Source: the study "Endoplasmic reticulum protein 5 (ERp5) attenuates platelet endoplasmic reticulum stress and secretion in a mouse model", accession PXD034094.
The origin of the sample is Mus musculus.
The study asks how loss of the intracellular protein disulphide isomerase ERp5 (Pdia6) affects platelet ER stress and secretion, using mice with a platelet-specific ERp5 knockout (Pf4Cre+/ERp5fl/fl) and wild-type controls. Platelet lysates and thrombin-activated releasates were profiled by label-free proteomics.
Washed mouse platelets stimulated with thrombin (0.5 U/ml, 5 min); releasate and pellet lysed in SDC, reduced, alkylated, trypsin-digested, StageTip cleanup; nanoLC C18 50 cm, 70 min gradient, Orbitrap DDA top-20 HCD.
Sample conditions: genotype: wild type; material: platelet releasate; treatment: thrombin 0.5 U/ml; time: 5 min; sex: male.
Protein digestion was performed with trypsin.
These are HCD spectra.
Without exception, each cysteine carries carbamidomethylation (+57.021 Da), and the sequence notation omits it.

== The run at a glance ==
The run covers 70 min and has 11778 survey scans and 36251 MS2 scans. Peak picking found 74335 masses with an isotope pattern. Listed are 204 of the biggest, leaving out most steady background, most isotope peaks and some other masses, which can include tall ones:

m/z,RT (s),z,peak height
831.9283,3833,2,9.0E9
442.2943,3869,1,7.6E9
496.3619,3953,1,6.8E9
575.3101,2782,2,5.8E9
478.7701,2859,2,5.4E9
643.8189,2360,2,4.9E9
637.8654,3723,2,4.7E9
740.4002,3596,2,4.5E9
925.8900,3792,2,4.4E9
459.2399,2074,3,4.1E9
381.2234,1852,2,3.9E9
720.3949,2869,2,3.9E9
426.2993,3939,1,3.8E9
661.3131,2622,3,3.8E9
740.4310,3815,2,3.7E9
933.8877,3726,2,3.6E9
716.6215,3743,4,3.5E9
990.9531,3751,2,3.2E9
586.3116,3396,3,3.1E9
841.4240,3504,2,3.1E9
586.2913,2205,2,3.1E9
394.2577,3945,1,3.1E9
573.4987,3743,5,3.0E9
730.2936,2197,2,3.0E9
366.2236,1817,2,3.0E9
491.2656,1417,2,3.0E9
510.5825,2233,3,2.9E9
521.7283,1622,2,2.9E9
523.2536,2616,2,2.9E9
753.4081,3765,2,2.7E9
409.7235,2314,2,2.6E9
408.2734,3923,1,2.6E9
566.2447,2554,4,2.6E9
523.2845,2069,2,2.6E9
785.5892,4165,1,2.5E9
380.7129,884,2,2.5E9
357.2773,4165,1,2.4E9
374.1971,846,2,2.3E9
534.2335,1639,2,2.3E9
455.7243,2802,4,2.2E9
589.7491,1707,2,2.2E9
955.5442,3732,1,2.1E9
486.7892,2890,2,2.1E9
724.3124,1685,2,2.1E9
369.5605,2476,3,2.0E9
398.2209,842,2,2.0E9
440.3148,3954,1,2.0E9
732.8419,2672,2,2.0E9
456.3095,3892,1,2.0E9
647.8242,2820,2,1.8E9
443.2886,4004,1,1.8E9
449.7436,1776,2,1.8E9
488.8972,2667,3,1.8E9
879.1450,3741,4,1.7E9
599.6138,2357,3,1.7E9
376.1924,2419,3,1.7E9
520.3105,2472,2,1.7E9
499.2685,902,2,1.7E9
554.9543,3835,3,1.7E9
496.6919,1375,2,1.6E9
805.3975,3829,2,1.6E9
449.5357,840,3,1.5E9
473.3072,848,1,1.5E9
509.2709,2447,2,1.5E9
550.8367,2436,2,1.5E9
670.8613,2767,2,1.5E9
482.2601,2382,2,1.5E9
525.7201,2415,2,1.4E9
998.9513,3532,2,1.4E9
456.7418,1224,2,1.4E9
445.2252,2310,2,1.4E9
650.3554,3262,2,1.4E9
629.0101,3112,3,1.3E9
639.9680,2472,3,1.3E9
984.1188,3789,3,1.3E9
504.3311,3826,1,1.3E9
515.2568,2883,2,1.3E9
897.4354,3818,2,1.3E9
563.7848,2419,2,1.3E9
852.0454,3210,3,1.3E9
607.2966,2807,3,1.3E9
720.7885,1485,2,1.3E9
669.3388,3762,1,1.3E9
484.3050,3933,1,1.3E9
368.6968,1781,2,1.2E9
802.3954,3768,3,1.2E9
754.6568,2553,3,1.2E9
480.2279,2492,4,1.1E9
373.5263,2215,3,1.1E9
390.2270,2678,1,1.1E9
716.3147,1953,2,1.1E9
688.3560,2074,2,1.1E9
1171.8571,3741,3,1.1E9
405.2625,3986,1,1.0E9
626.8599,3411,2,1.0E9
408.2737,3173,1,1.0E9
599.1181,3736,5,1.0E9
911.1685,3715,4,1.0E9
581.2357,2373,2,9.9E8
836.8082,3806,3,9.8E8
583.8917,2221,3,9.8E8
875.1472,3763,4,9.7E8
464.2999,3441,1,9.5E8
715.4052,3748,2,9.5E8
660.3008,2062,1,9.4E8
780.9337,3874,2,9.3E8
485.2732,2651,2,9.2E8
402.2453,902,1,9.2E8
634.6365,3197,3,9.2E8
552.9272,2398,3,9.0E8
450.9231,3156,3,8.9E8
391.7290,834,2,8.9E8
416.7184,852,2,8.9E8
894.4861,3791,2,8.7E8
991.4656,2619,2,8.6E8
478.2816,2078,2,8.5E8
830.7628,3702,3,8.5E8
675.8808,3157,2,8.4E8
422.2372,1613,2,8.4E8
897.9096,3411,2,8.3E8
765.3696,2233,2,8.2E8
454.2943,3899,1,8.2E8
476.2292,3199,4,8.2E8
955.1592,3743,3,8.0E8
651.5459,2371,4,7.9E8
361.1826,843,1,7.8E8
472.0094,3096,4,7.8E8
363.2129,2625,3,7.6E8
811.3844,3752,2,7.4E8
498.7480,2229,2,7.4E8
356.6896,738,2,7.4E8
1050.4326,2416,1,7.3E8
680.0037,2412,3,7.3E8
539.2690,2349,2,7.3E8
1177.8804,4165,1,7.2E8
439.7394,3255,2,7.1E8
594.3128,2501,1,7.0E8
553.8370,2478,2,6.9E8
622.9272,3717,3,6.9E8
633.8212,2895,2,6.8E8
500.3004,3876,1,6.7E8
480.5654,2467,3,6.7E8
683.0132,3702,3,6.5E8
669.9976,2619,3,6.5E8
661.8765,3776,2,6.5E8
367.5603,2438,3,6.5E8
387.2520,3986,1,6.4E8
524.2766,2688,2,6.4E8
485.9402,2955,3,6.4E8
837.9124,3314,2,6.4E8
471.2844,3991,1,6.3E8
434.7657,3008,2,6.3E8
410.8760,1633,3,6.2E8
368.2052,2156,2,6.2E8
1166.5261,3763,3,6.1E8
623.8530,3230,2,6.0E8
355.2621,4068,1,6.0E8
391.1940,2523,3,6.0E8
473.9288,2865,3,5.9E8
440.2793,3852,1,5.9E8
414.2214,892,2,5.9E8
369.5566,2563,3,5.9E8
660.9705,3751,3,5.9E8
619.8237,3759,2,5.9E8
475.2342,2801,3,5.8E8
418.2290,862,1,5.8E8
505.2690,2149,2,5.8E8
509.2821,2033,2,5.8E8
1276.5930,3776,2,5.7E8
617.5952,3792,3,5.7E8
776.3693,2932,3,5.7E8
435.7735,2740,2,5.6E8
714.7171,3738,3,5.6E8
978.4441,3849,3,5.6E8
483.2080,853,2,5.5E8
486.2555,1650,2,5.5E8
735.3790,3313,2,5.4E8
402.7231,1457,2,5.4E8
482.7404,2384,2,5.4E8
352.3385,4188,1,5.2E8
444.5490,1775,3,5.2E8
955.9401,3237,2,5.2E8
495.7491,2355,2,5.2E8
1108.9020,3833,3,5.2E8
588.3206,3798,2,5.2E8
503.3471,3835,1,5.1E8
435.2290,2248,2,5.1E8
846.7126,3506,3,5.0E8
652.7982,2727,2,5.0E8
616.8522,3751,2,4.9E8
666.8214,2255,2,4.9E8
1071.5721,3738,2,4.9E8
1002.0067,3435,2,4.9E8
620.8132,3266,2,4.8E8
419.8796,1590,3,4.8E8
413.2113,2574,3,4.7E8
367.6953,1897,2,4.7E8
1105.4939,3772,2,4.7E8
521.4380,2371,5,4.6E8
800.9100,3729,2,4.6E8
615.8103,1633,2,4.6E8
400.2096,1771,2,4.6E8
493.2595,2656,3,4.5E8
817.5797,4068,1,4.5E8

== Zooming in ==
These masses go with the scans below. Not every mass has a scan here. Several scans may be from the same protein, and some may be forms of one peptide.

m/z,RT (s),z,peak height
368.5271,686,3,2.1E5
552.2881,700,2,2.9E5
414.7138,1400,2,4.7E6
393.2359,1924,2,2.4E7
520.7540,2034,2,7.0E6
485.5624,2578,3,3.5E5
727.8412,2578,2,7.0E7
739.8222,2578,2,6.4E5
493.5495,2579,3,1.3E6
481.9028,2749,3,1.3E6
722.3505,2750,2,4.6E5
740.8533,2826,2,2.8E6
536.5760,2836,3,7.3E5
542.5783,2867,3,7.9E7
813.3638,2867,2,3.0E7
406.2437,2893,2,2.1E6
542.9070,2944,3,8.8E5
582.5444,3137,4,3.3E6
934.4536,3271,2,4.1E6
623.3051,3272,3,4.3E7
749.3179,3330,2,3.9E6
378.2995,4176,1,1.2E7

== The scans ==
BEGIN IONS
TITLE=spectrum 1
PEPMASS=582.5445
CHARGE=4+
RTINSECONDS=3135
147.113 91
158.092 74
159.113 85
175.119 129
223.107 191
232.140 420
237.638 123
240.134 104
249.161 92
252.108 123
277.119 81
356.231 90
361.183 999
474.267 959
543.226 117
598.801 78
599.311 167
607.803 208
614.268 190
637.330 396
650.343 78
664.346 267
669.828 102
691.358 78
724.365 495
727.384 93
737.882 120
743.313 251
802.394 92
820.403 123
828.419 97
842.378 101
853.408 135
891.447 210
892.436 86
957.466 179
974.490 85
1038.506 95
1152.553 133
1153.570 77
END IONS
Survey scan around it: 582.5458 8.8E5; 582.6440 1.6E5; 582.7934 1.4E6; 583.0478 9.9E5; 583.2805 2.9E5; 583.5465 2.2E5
Top candidate: KQVQDQTEKELFESYIEGR
Confidence in the match: very strong
Matched peaks:
- y1-NH3+, 158.092
- y1+, 175.119
- y2+, 232.140
- y4++, 237.638
- b2-NH3+, 240.134
- internal FE, 277.119
- b3+, 356.231
- y3+, 361.183
- y4+, 474.267
- b10-H2O++, 598.801
- b5+, 599.311
- b10++, 607.803
- y5+, 637.330
- b11++, 664.346
- y6+, 724.365
- b6+, 727.384
- b12++, 737.882
- b13++, 802.394
- b7+, 828.419
- y7+, 853.408
- b8+, 957.466

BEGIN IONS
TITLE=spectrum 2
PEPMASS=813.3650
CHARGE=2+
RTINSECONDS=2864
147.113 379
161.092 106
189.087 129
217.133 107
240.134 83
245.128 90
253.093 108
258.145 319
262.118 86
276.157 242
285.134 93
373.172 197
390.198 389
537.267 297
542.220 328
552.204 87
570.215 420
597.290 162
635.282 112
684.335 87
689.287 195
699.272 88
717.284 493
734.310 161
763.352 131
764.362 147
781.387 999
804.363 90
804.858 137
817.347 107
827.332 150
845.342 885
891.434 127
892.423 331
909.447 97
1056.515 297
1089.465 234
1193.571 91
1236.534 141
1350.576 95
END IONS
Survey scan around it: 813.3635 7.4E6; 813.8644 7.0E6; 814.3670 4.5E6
Top candidate: TSEDHFQPFFNEK
Confidence in the match: very strong
Matched peaks:
- y1+, 147.113
- a2+, 161.092
- b2+, 189.087
- internal PF-CO, 217.133
- internal PF, 245.128
- internal DH, 253.093
- y2-H2O+, 258.145
- internal FN, 262.118
- y2+, 276.157
- internal HF, 285.134
- y3-NH3+, 373.172
- y3+, 390.198
- y4+, 537.267
- a5+, 542.220
- b5-H2O+, 552.204
- b5+, 570.215
- y9++, 597.290
- internal PFFNE, 635.282
- y5+, 684.335
- a6+, 689.287
- b6-H2O+, 699.272
- b6+, 717.284
- y6-NH3+, 764.362
- y6+, 781.387
- parent-H2O++, 804.363
- parent-NH3++, 804.858
- a7+, 817.347
- b7-H2O+, 827.332
- b7+, 845.342
- y7-H2O+, 891.434
- y7-NH3+, 892.423
- y7+, 909.447
- y8+, 1056.515
- b9+, 1089.465
- y9+, 1193.571
- b10+, 1236.534
- b11+, 1350.576

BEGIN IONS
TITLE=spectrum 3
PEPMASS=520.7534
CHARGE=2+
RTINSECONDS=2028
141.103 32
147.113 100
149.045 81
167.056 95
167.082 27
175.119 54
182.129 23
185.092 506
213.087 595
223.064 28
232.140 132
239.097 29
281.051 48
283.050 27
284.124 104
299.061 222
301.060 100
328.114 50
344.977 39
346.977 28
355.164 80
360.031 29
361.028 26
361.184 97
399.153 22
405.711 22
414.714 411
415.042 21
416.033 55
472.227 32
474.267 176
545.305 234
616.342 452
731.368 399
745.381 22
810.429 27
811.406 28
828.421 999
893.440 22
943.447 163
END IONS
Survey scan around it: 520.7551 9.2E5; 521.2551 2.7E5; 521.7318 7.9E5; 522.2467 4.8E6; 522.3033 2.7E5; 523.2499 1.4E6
Top candidate: PDPDAAIEGR
Confidence in the match: very strong
Matched peaks:
- y1+, 175.119
- a2+, 185.092
- b2+, 213.087
- y2+, 232.140
- internal PDA, 284.124
- internal DPD, 328.114
- internal PDAA, 355.164
- y3+, 361.184
- internal DPDA, 399.153
- y8-H2O++, 405.711
- y8++, 414.714
- y9++, 472.227
- y4+, 474.267
- y5+, 545.305
- y6+, 616.342
- y7+, 731.368
- y8+, 828.421
- y9+, 943.447

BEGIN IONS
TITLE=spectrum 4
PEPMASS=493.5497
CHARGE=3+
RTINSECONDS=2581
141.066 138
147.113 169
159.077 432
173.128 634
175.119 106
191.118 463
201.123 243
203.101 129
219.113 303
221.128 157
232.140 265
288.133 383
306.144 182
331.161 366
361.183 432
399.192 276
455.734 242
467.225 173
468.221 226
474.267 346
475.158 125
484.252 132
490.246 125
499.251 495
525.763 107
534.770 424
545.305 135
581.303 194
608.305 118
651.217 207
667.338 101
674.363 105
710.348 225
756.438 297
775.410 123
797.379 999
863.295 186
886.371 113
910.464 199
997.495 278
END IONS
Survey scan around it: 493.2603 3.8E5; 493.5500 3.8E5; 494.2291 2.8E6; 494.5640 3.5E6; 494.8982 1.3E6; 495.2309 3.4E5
Compared with scan 3, this peptide measures about 438.14 Da heavier. The peaks in common include that scan's y1+, y2+, y3+, y4+ and y5+. Moved by the same mass: that scan's b2+ to 651.217 (b6+ here).
Top candidate: LGEDPDPDAAIEGR with an aluminium ion in place of three protons (+23.958 Da); the site is not settled
Confidence in the match: strong
Matched peaks:
- y1+, 175.119
- y2+, 232.140
- y3+, 361.183
- y4+, 474.267
- y5+, 545.305
- b6+, 651.217
- b8+, 863.295

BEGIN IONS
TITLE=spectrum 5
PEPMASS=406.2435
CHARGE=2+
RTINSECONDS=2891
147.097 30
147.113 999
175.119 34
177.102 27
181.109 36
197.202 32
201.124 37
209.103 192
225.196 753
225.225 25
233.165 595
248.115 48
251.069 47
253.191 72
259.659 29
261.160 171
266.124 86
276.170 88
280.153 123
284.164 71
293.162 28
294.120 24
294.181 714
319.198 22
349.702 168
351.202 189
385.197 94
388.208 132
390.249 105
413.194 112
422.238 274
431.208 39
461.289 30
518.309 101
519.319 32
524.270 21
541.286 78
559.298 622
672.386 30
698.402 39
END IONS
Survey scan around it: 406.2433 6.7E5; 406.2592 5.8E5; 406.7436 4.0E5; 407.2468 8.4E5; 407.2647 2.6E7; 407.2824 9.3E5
Top candidate: [Delta:H(2)C(2)]-LLHAGFK
Confidence in the match: strong
Matched peaks:
- y1+, 147.113
- internal HA-CO, 181.109
- internal HA, 209.103
- a2+, 225.196
- b2+, 253.191
- b5++, 259.659
- internal HAG, 266.124
- y2-H2O+, 276.170
- y5++, 280.153
- y2+, 294.181
- y3+, 351.202
- b3+, 390.249
- internal HAGF, 413.194
- y4+, 422.238
- b4+, 461.289
- b5+, 518.309
- y5+, 559.298
- y6+, 672.386

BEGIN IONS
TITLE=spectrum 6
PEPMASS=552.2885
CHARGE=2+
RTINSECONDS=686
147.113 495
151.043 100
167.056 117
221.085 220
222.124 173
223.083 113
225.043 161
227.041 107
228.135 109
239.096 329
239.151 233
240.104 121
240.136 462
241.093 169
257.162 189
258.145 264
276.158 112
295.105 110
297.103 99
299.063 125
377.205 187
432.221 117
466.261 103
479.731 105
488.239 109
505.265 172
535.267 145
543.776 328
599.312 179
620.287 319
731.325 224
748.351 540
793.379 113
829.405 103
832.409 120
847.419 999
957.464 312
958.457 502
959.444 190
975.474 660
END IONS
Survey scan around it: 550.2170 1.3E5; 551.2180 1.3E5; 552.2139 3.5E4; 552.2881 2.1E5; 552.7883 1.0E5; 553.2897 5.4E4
Top candidate: KQVQDQTEK
Confidence in the match: very strong
Matched peaks:
- y1+, 147.113
- internal QV, 228.135
- b2-H2O+, 239.151
- b2-NH3+, 240.136
- b2+, 257.162
- y2-H2O+, 258.145
- y2+, 276.158
- y3+, 377.205
- y8-NH3++, 479.731
- y8++, 488.239
- y4+, 505.265
- parent-NH3++, 543.776
- b5+, 599.312
- y5+, 620.287
- y6-NH3+, 731.325
- y6+, 748.351
- y7-H2O+, 829.405
- y7+, 847.419
- b8+, 957.464
- y8-NH3+, 958.457
- y8+, 975.474

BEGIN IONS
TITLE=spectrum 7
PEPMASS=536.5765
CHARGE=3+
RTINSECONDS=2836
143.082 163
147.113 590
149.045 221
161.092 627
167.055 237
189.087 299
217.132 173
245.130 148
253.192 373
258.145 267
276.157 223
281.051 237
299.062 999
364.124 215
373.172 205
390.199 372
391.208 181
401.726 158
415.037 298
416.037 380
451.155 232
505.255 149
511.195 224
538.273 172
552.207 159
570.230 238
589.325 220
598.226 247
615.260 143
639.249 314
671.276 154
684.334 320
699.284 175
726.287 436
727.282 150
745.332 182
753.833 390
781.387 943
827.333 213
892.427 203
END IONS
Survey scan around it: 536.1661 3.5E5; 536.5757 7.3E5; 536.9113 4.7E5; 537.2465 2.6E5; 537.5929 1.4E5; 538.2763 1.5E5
Top candidate: TSED[Dehydrated]HFQPFFNEK
Confidence in the match: weak
Not ruled out: TSE[Dehydrated]DHFQPFFNEK, very weak
The doubt is over which residue is modified.
Matched peaks, taking the likeliest candidate:
- y1+, 147.113
- a2+, 161.092
- b2+, 189.087
- internal PF-CO, 217.132
- internal PF, 245.130
- y2-H2O+, 258.145
- y2+, 276.157
- internal ED[Dehydrated]H, 364.124
- y3-NH3+, 373.172
- y3+, 390.199
- internal SED[Dehydrated]H, 451.155
- internal ED[Dehydrated]HF, 511.195
- b5+, 552.207
- a6+, 671.276
- y5+, 684.334
- b6+, 699.284
- y12-NH3++, 745.332
- y12++, 753.833
- y6+, 781.387
- b7+, 827.333
- y7-NH3+, 892.427

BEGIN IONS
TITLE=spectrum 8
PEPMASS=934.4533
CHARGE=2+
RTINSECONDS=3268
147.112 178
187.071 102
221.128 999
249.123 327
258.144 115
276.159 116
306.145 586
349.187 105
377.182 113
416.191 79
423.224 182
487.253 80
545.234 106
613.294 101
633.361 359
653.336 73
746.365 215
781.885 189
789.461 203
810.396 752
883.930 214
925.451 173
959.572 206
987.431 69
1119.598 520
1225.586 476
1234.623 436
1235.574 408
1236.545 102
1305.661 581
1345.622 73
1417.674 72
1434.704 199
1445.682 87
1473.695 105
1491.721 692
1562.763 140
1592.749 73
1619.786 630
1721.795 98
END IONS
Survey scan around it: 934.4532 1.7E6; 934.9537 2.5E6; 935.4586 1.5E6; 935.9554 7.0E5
Top candidate: TFGAGEADCGLRPLFEK
Confidence in the match: very strong
Matched peaks:
- y1+, 147.112
- internal GE, 187.071
- a2+, 221.128
- b2+, 249.123
- y2-H2O+, 258.144
- b3+, 306.145
- a4+, 349.187
- b4+, 377.182
- b5-H2O+, 416.191
- y3+, 423.224
- internal PLFE, 487.253
- b6-H2O+, 545.234
- y5+, 633.361
- y11++, 653.336
- y13++, 746.365
- y14++, 781.885
- y6+, 789.461
- y15++, 810.396
- y16++, 883.930
- parent-H2O++, 925.451
- y8+, 959.572
- y9+, 1119.598
- y10+, 1234.623
- y11+, 1305.661
- y12-NH3+, 1417.674
- y12+, 1434.704
- b14+, 1445.682
- y13+, 1491.721
- y14+, 1562.763
- b15+, 1592.749
- y15+, 1619.786
- b16+, 1721.795

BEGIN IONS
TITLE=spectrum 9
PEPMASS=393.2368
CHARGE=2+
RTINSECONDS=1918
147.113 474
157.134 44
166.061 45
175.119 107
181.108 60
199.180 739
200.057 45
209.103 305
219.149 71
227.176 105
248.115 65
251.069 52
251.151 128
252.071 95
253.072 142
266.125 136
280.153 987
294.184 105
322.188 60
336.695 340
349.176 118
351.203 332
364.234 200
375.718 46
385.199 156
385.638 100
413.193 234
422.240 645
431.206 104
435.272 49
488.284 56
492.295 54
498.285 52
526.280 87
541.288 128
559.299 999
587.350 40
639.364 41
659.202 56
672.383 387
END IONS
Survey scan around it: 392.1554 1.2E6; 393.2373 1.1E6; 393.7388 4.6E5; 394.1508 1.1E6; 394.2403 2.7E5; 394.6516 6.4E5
Compared with scan 5, the neutral mass is about 26.01 Da lighter. Shared peaks include that scan's y1+, y2+, y3+, y4+, y5+, y5++ and y6+. Shifted by that mass: scan 5's b2+ to 227.176, b3+ to 364.234, b4+ to 435.272, b5+ to 492.295.
Top candidate: LLHAGFK
Confidence in the match: very strong
Matched peaks:
- y1+, 147.113
- internal HA-CO, 181.108
- a2+, 199.180
- internal HA, 209.103
- b2+, 227.176
- internal LH, 251.151
- internal HAG, 266.125
- y5++, 280.153
- y2+, 294.184
- internal LHA, 322.188
- y6++, 336.695
- y3+, 351.203
- b3+, 364.234
- internal HAGF, 413.193
- y4+, 422.240
- b4+, 435.272
- b5+, 492.295
- y5+, 559.299
- b6+, 639.364
- y6+, 672.383

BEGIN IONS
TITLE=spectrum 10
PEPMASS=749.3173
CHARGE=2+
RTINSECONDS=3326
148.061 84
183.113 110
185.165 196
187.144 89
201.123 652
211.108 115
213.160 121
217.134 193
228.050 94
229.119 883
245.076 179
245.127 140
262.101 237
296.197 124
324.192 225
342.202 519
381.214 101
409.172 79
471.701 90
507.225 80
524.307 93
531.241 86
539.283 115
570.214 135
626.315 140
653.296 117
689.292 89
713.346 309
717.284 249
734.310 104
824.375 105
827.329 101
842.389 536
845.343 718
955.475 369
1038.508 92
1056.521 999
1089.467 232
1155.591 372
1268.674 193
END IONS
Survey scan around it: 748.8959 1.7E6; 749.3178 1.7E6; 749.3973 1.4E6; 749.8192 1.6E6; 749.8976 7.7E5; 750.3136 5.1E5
Compared with scan 2, this peptide measures about 128.10 Da lighter. Shared peaks include that scan's b5+, b6+, b7+ and b9+. Moved by the same mass: that scan's y2+ to 148.061 (y1+ here), y3+ to 262.101 (y2+ here), y4+ to 409.172 (y3+ here), y6+ to 653.296 (y5+ here).
Top candidate: TSEDHFQPFFNE
Confidence in the match: very strong
Matched peaks:
- y1+, 148.061
- y2-NH3+, 245.076
- y2+, 262.101
- y3+, 409.172
- b8++, 471.701
- b5+, 570.214
- y5+, 653.296
- a6+, 689.292
- b6+, 717.284
- b7-H2O+, 827.329
- b7+, 845.343
- b9+, 1089.467

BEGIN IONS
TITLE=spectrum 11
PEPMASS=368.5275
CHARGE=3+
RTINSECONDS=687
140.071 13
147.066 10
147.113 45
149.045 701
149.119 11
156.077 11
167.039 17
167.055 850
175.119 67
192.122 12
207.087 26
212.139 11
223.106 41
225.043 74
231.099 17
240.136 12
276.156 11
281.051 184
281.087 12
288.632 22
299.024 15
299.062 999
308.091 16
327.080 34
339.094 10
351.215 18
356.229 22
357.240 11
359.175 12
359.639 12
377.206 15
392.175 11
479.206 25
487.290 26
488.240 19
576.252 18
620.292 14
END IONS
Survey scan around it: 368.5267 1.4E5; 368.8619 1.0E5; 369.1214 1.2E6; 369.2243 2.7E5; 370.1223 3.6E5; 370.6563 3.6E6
The same neutral mass as scan 6, at another charge and at about the same time. The peaks in common include scan 6's y1+, y2+, y3+, y5+ and y8++.
Top candidate: KQVQDQTEK
Confidence in the match: strong
Matched peaks:
- y1+, 147.113
- b2-NH3+, 240.136
- y2+, 276.156
- b3+, 356.229
- y3+, 377.206
- y8++, 488.240
- y5+, 620.292

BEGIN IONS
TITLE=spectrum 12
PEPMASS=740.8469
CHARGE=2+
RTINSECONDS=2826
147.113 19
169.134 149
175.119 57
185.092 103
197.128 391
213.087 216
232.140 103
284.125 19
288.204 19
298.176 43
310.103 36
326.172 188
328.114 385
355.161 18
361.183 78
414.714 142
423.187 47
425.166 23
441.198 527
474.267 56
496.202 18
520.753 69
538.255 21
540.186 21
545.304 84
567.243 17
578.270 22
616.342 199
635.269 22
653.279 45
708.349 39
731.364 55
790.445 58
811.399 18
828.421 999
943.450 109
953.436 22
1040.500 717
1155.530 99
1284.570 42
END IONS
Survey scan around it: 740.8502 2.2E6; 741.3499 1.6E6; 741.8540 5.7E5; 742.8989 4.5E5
Compared with scan 4, the neutral mass is about 2.05 Da heavier. Shared peaks include scan 4's y1+, y2+, y3+, y4+ and y5+. Moved by the same mass: that scan's b6+ to 653.279.
Top candidate: [Delta:H(2)C(2)]-LGEDPDPDAAIEGR
Confidence in the match: strong
Matched peaks:
- a2+, 169.134
- y1+, 175.119
- internal DP-CO, 185.092
- b2+, 197.128
- internal DP, 213.087
- y2+, 232.140
- internal PDA, 284.125
- a3+, 298.176
- b3+, 326.172
- internal DPD, 328.114
- internal PDAA, 355.161
- y3+, 361.183
- y8++, 414.714
- b4-H2O+, 423.187
- internal DPDP, 425.166
- b4+, 441.198
- y4+, 474.267
- internal PDPDA, 496.202
- y10++, 520.753
- b5+, 538.255
- y5+, 545.304
- internal PDPDAA, 567.243
- y11++, 578.270
- y6+, 616.342
- b6-H2O+, 635.269
- b6+, 653.279
- y7+, 731.364
- y8-NH3+, 811.399
- y8+, 828.421
- y9+, 943.450
- y10+, 1040.500
- y11+, 1155.530
- y12+, 1284.570

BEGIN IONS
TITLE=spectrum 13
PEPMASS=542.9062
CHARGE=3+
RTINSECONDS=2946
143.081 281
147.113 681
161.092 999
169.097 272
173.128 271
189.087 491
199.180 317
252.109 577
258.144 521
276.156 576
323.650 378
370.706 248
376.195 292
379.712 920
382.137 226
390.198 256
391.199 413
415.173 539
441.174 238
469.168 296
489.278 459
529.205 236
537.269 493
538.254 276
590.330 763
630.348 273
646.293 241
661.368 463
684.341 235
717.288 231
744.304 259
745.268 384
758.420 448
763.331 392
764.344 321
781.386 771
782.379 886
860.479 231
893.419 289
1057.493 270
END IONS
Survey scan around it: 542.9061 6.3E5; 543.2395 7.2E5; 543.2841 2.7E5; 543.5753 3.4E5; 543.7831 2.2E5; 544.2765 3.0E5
Relative to scan 2, the neutral mass is about 0.98 Da heavier. Recurring here: scan 2's b2+, b6+, y1+, y2+, y3+, y4+, y5+ and y6+. Moved by the same mass: that scan's y8+ to 1057.493.
Top candidate: TSEDHFQ[Deamidated]PFFNEK
Confidence in the match: very strong
Matched peaks:
- y1+, 147.113
- a2+, 161.092
- b2+, 189.087
- y2-H2O+, 258.144
- y2+, 276.156
- internal EDH, 382.137
- y3+, 390.198
- y6++, 391.199
- internal SEDH, 469.168
- internal EDHF, 529.205
- y4+, 537.269
- y10-H2O++, 646.293
- y5+, 684.341
- b6+, 717.288
- y12++, 763.331
- y6+, 781.386
- y7-NH3+, 893.419
- y8+, 1057.493

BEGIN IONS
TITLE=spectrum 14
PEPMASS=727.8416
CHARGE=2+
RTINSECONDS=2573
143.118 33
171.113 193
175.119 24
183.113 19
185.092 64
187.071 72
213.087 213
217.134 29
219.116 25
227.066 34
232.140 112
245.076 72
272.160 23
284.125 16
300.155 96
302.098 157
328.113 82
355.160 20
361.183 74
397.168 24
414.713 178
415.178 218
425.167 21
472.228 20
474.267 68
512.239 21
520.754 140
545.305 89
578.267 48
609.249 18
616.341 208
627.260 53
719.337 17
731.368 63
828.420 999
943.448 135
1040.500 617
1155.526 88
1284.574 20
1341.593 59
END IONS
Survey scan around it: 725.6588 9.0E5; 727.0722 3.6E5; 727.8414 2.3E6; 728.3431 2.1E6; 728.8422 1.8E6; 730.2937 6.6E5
Against scan 4, the neutral mass is about 23.96 Da lighter. Recurring here: that scan's y1+, y2+, y3+, y4+ and y5+. Shifted by that mass: scan 4's b6+ to 627.260.
Top candidate: LGEDPDPDAAIEGR
Confidence in the match: very strong
Matched peaks:
- a2+, 143.118
- b2+, 171.113
- y1+, 175.119
- internal DP-CO, 185.092
- internal GE, 187.071
- internal DP, 213.087
- internal ED-H2O, 227.066
- y2+, 232.140
- internal ED, 245.076
- a3+, 272.160
- internal PDA, 284.125
- b3+, 300.155
- internal GED, 302.098
- internal DPD, 328.113
- internal PDAA, 355.160
- y3+, 361.183
- b4-H2O+, 397.168
- y8++, 414.713
- b4+, 415.178
- internal DPDP, 425.167
- y9++, 472.228
- y4+, 474.267
- b5+, 512.239
- y10++, 520.754
- y5+, 545.305
- y11++, 578.267
- b6-H2O+, 609.249
- y6+, 616.341
- b6+, 627.260
- y7+, 731.368
- y8+, 828.420
- y9+, 943.448
- y10+, 1040.500
- y11+, 1155.526
- y12+, 1284.574
- y13+, 1341.593

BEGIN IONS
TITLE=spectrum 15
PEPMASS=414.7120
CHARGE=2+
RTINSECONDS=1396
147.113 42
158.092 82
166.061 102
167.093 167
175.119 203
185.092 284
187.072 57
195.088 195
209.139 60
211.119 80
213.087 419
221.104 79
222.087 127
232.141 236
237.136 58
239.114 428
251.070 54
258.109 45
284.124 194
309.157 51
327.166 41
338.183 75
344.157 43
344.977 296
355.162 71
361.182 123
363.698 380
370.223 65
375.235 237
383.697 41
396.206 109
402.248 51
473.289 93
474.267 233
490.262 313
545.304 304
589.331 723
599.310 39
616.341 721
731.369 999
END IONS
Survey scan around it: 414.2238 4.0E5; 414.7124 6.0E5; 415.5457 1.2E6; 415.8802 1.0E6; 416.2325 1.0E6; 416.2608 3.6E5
Compared with scan 3, the neutral mass is about 212.08 Da lighter. Recurring here: that scan's b2+, y1+, y2+, y3+, y4+, y5+, y6+ and y7+.
Top candidate: PDAAIEGR
Confidence in the match: very strong
Matched peaks:
- y1-NH3+, 158.092
- y1+, 175.119
- a2+, 185.092
- internal DA, 187.072
- b2+, 213.087
- y2+, 232.141
- internal DAA, 258.109
- b3+, 284.124
- a4+, 327.166
- y3-NH3+, 344.157
- b4+, 355.162
- y3+, 361.182
- y4+, 474.267
- y5+, 545.304
- y6-NH3+, 599.310
- y6+, 616.341
- y7+, 731.369

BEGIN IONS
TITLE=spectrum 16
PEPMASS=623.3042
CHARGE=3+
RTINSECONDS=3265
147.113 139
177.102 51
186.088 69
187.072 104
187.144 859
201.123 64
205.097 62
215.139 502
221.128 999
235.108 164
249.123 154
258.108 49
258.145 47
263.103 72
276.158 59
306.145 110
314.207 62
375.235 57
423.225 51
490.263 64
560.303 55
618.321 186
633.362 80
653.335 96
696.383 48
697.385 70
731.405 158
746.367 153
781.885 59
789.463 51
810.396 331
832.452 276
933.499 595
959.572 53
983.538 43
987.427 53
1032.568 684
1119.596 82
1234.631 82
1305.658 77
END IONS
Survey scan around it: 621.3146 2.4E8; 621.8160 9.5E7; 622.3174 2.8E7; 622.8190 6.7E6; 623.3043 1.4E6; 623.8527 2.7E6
Same neutral mass as scan 8, in a different charge state and at about the same time. Recurring here: scan 8's y8+, y9+, y10+, y11+, y11++, y13++, y14++ and y15++.
Top candidate: TFGAGEADCGLRPLFEK
Confidence in the match: very strong
Matched peaks:
- y1+, 147.113
- internal GAG, 186.088
- a2+, 221.128
- b2+, 249.123
- internal AGE, 258.108
- y2-H2O+, 258.145
- y2+, 276.158
- b3+, 306.145
- y3+, 423.225
- y9++, 560.303
- y5+, 633.362
- y11++, 653.335
- y13++, 746.367
- y14++, 781.885
- y6+, 789.463
- y15++, 810.396
- y8+, 959.572
- y9+, 1119.596
- y10+, 1234.631
- y11+, 1305.658
Likely interfering peptide: TIVTTLQDSIR, charge 2, m/z 623.85; its peaks: b2+ 215.139, b3+ 314.207, y3+ 375.235, y4+ 490.263, y5+ 618.321, y6+ 731.405, y7+ 832.452, y8+ 933.499, y9+ 1032.568

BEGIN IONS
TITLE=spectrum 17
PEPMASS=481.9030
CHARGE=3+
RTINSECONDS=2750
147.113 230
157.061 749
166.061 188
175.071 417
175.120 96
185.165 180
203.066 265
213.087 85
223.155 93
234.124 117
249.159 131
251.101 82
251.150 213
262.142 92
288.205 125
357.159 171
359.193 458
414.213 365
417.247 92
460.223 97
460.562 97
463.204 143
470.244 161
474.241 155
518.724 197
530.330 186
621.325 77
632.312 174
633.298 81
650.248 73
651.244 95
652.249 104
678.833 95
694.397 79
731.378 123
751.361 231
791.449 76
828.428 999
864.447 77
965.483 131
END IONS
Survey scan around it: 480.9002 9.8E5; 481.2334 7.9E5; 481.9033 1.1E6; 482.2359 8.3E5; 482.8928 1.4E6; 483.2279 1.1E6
Top candidate: SDYIHPVCLPDK
Confidence in the match: very strong
Matched peaks:
- y1+, 147.113
- a2+, 175.071
- b2+, 203.066
- internal PD, 213.087
- internal IH-CO, 223.155
- internal IH, 251.150
- y2+, 262.142
- internal PVC, 357.159
- y3+, 359.193
- internal YIH, 414.213
- internal PVCL, 470.244
- y8-H2O++, 474.241
- y10++, 621.325
- y5+, 632.312
- y11++, 678.833
- y6+, 731.378
- y7+, 828.428
- y8+, 965.483

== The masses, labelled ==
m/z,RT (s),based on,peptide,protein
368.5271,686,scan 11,KQVQDQTEK,"F2 of Bos taurus, a contaminant"
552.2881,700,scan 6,KQVQDQTEK,"F2 of Bos taurus, a contaminant"
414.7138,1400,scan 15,PDAAIEGR,"F2 of Bos taurus, a contaminant"
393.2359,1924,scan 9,LLHAGFK,"F2 of Bos taurus, a contaminant"
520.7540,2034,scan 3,PDPDAAIEGR,"F2 of Bos taurus, a contaminant"
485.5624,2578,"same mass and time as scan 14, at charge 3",LGEDPDPDAAIEGR,"F2 of Bos taurus, a contaminant"
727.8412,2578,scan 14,LGEDPDPDAAIEGR,"F2 of Bos taurus, a contaminant"
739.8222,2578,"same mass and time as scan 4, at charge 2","LGEDPDPDAAIEGR, carrying an aluminium ion in place of three protons (+23.958 Da) at an undetermined site","F2 of Bos taurus, a contaminant"
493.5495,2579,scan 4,"LGEDPDPDAAIEGR, carrying an aluminium ion in place of three protons (+23.958 Da) at an undetermined site","F2 of Bos taurus, a contaminant"
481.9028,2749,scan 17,SDYIHPVCLPDK,"F2 of Bos taurus, a contaminant"
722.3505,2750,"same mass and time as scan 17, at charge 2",SDYIHPVCLPDK,"F2 of Bos taurus, a contaminant"
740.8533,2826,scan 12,[Delta:H(2)C(2)]-LGEDPDPDAAIEGR,"F2 of Bos taurus, a contaminant"
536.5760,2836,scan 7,TSED[Dehydrated]HFQPFFNEK (site uncertain),"F2 of Bos taurus, a contaminant"
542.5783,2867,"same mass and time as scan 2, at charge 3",TSEDHFQPFFNEK,"F2 of Bos taurus, a contaminant"
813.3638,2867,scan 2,TSEDHFQPFFNEK,"F2 of Bos taurus, a contaminant"
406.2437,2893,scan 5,[Delta:H(2)C(2)]-LLHAGFK,"F2 of Bos taurus, a contaminant"
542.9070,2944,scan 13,TSEDHFQ[Deamidated]PFFNEK,"F2 of Bos taurus, a contaminant"
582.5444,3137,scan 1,KQVQDQTEKELFESYIEGR,"F2 of Bos taurus, a contaminant"
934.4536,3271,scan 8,TFGAGEADCGLRPLFEK,"F2 of Bos taurus, a contaminant"
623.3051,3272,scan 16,TFGAGEADCGLRPLFEK,"F2 of Bos taurus, a contaminant"
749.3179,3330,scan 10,TSEDHFQPFFNE,"F2 of Bos taurus, a contaminant"
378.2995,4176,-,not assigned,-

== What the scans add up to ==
- Scans 1, 2, 3, 4, 5, 6, 7, 8, 9, 10, 11, 12, 13, 14, 15, 16 and 17: 10 peptides of Prothrombin (F2, P00735, Bos taurus), a common contaminant. These scans cover residues 304-366, 478-489 and 495-501 of its 625 residues.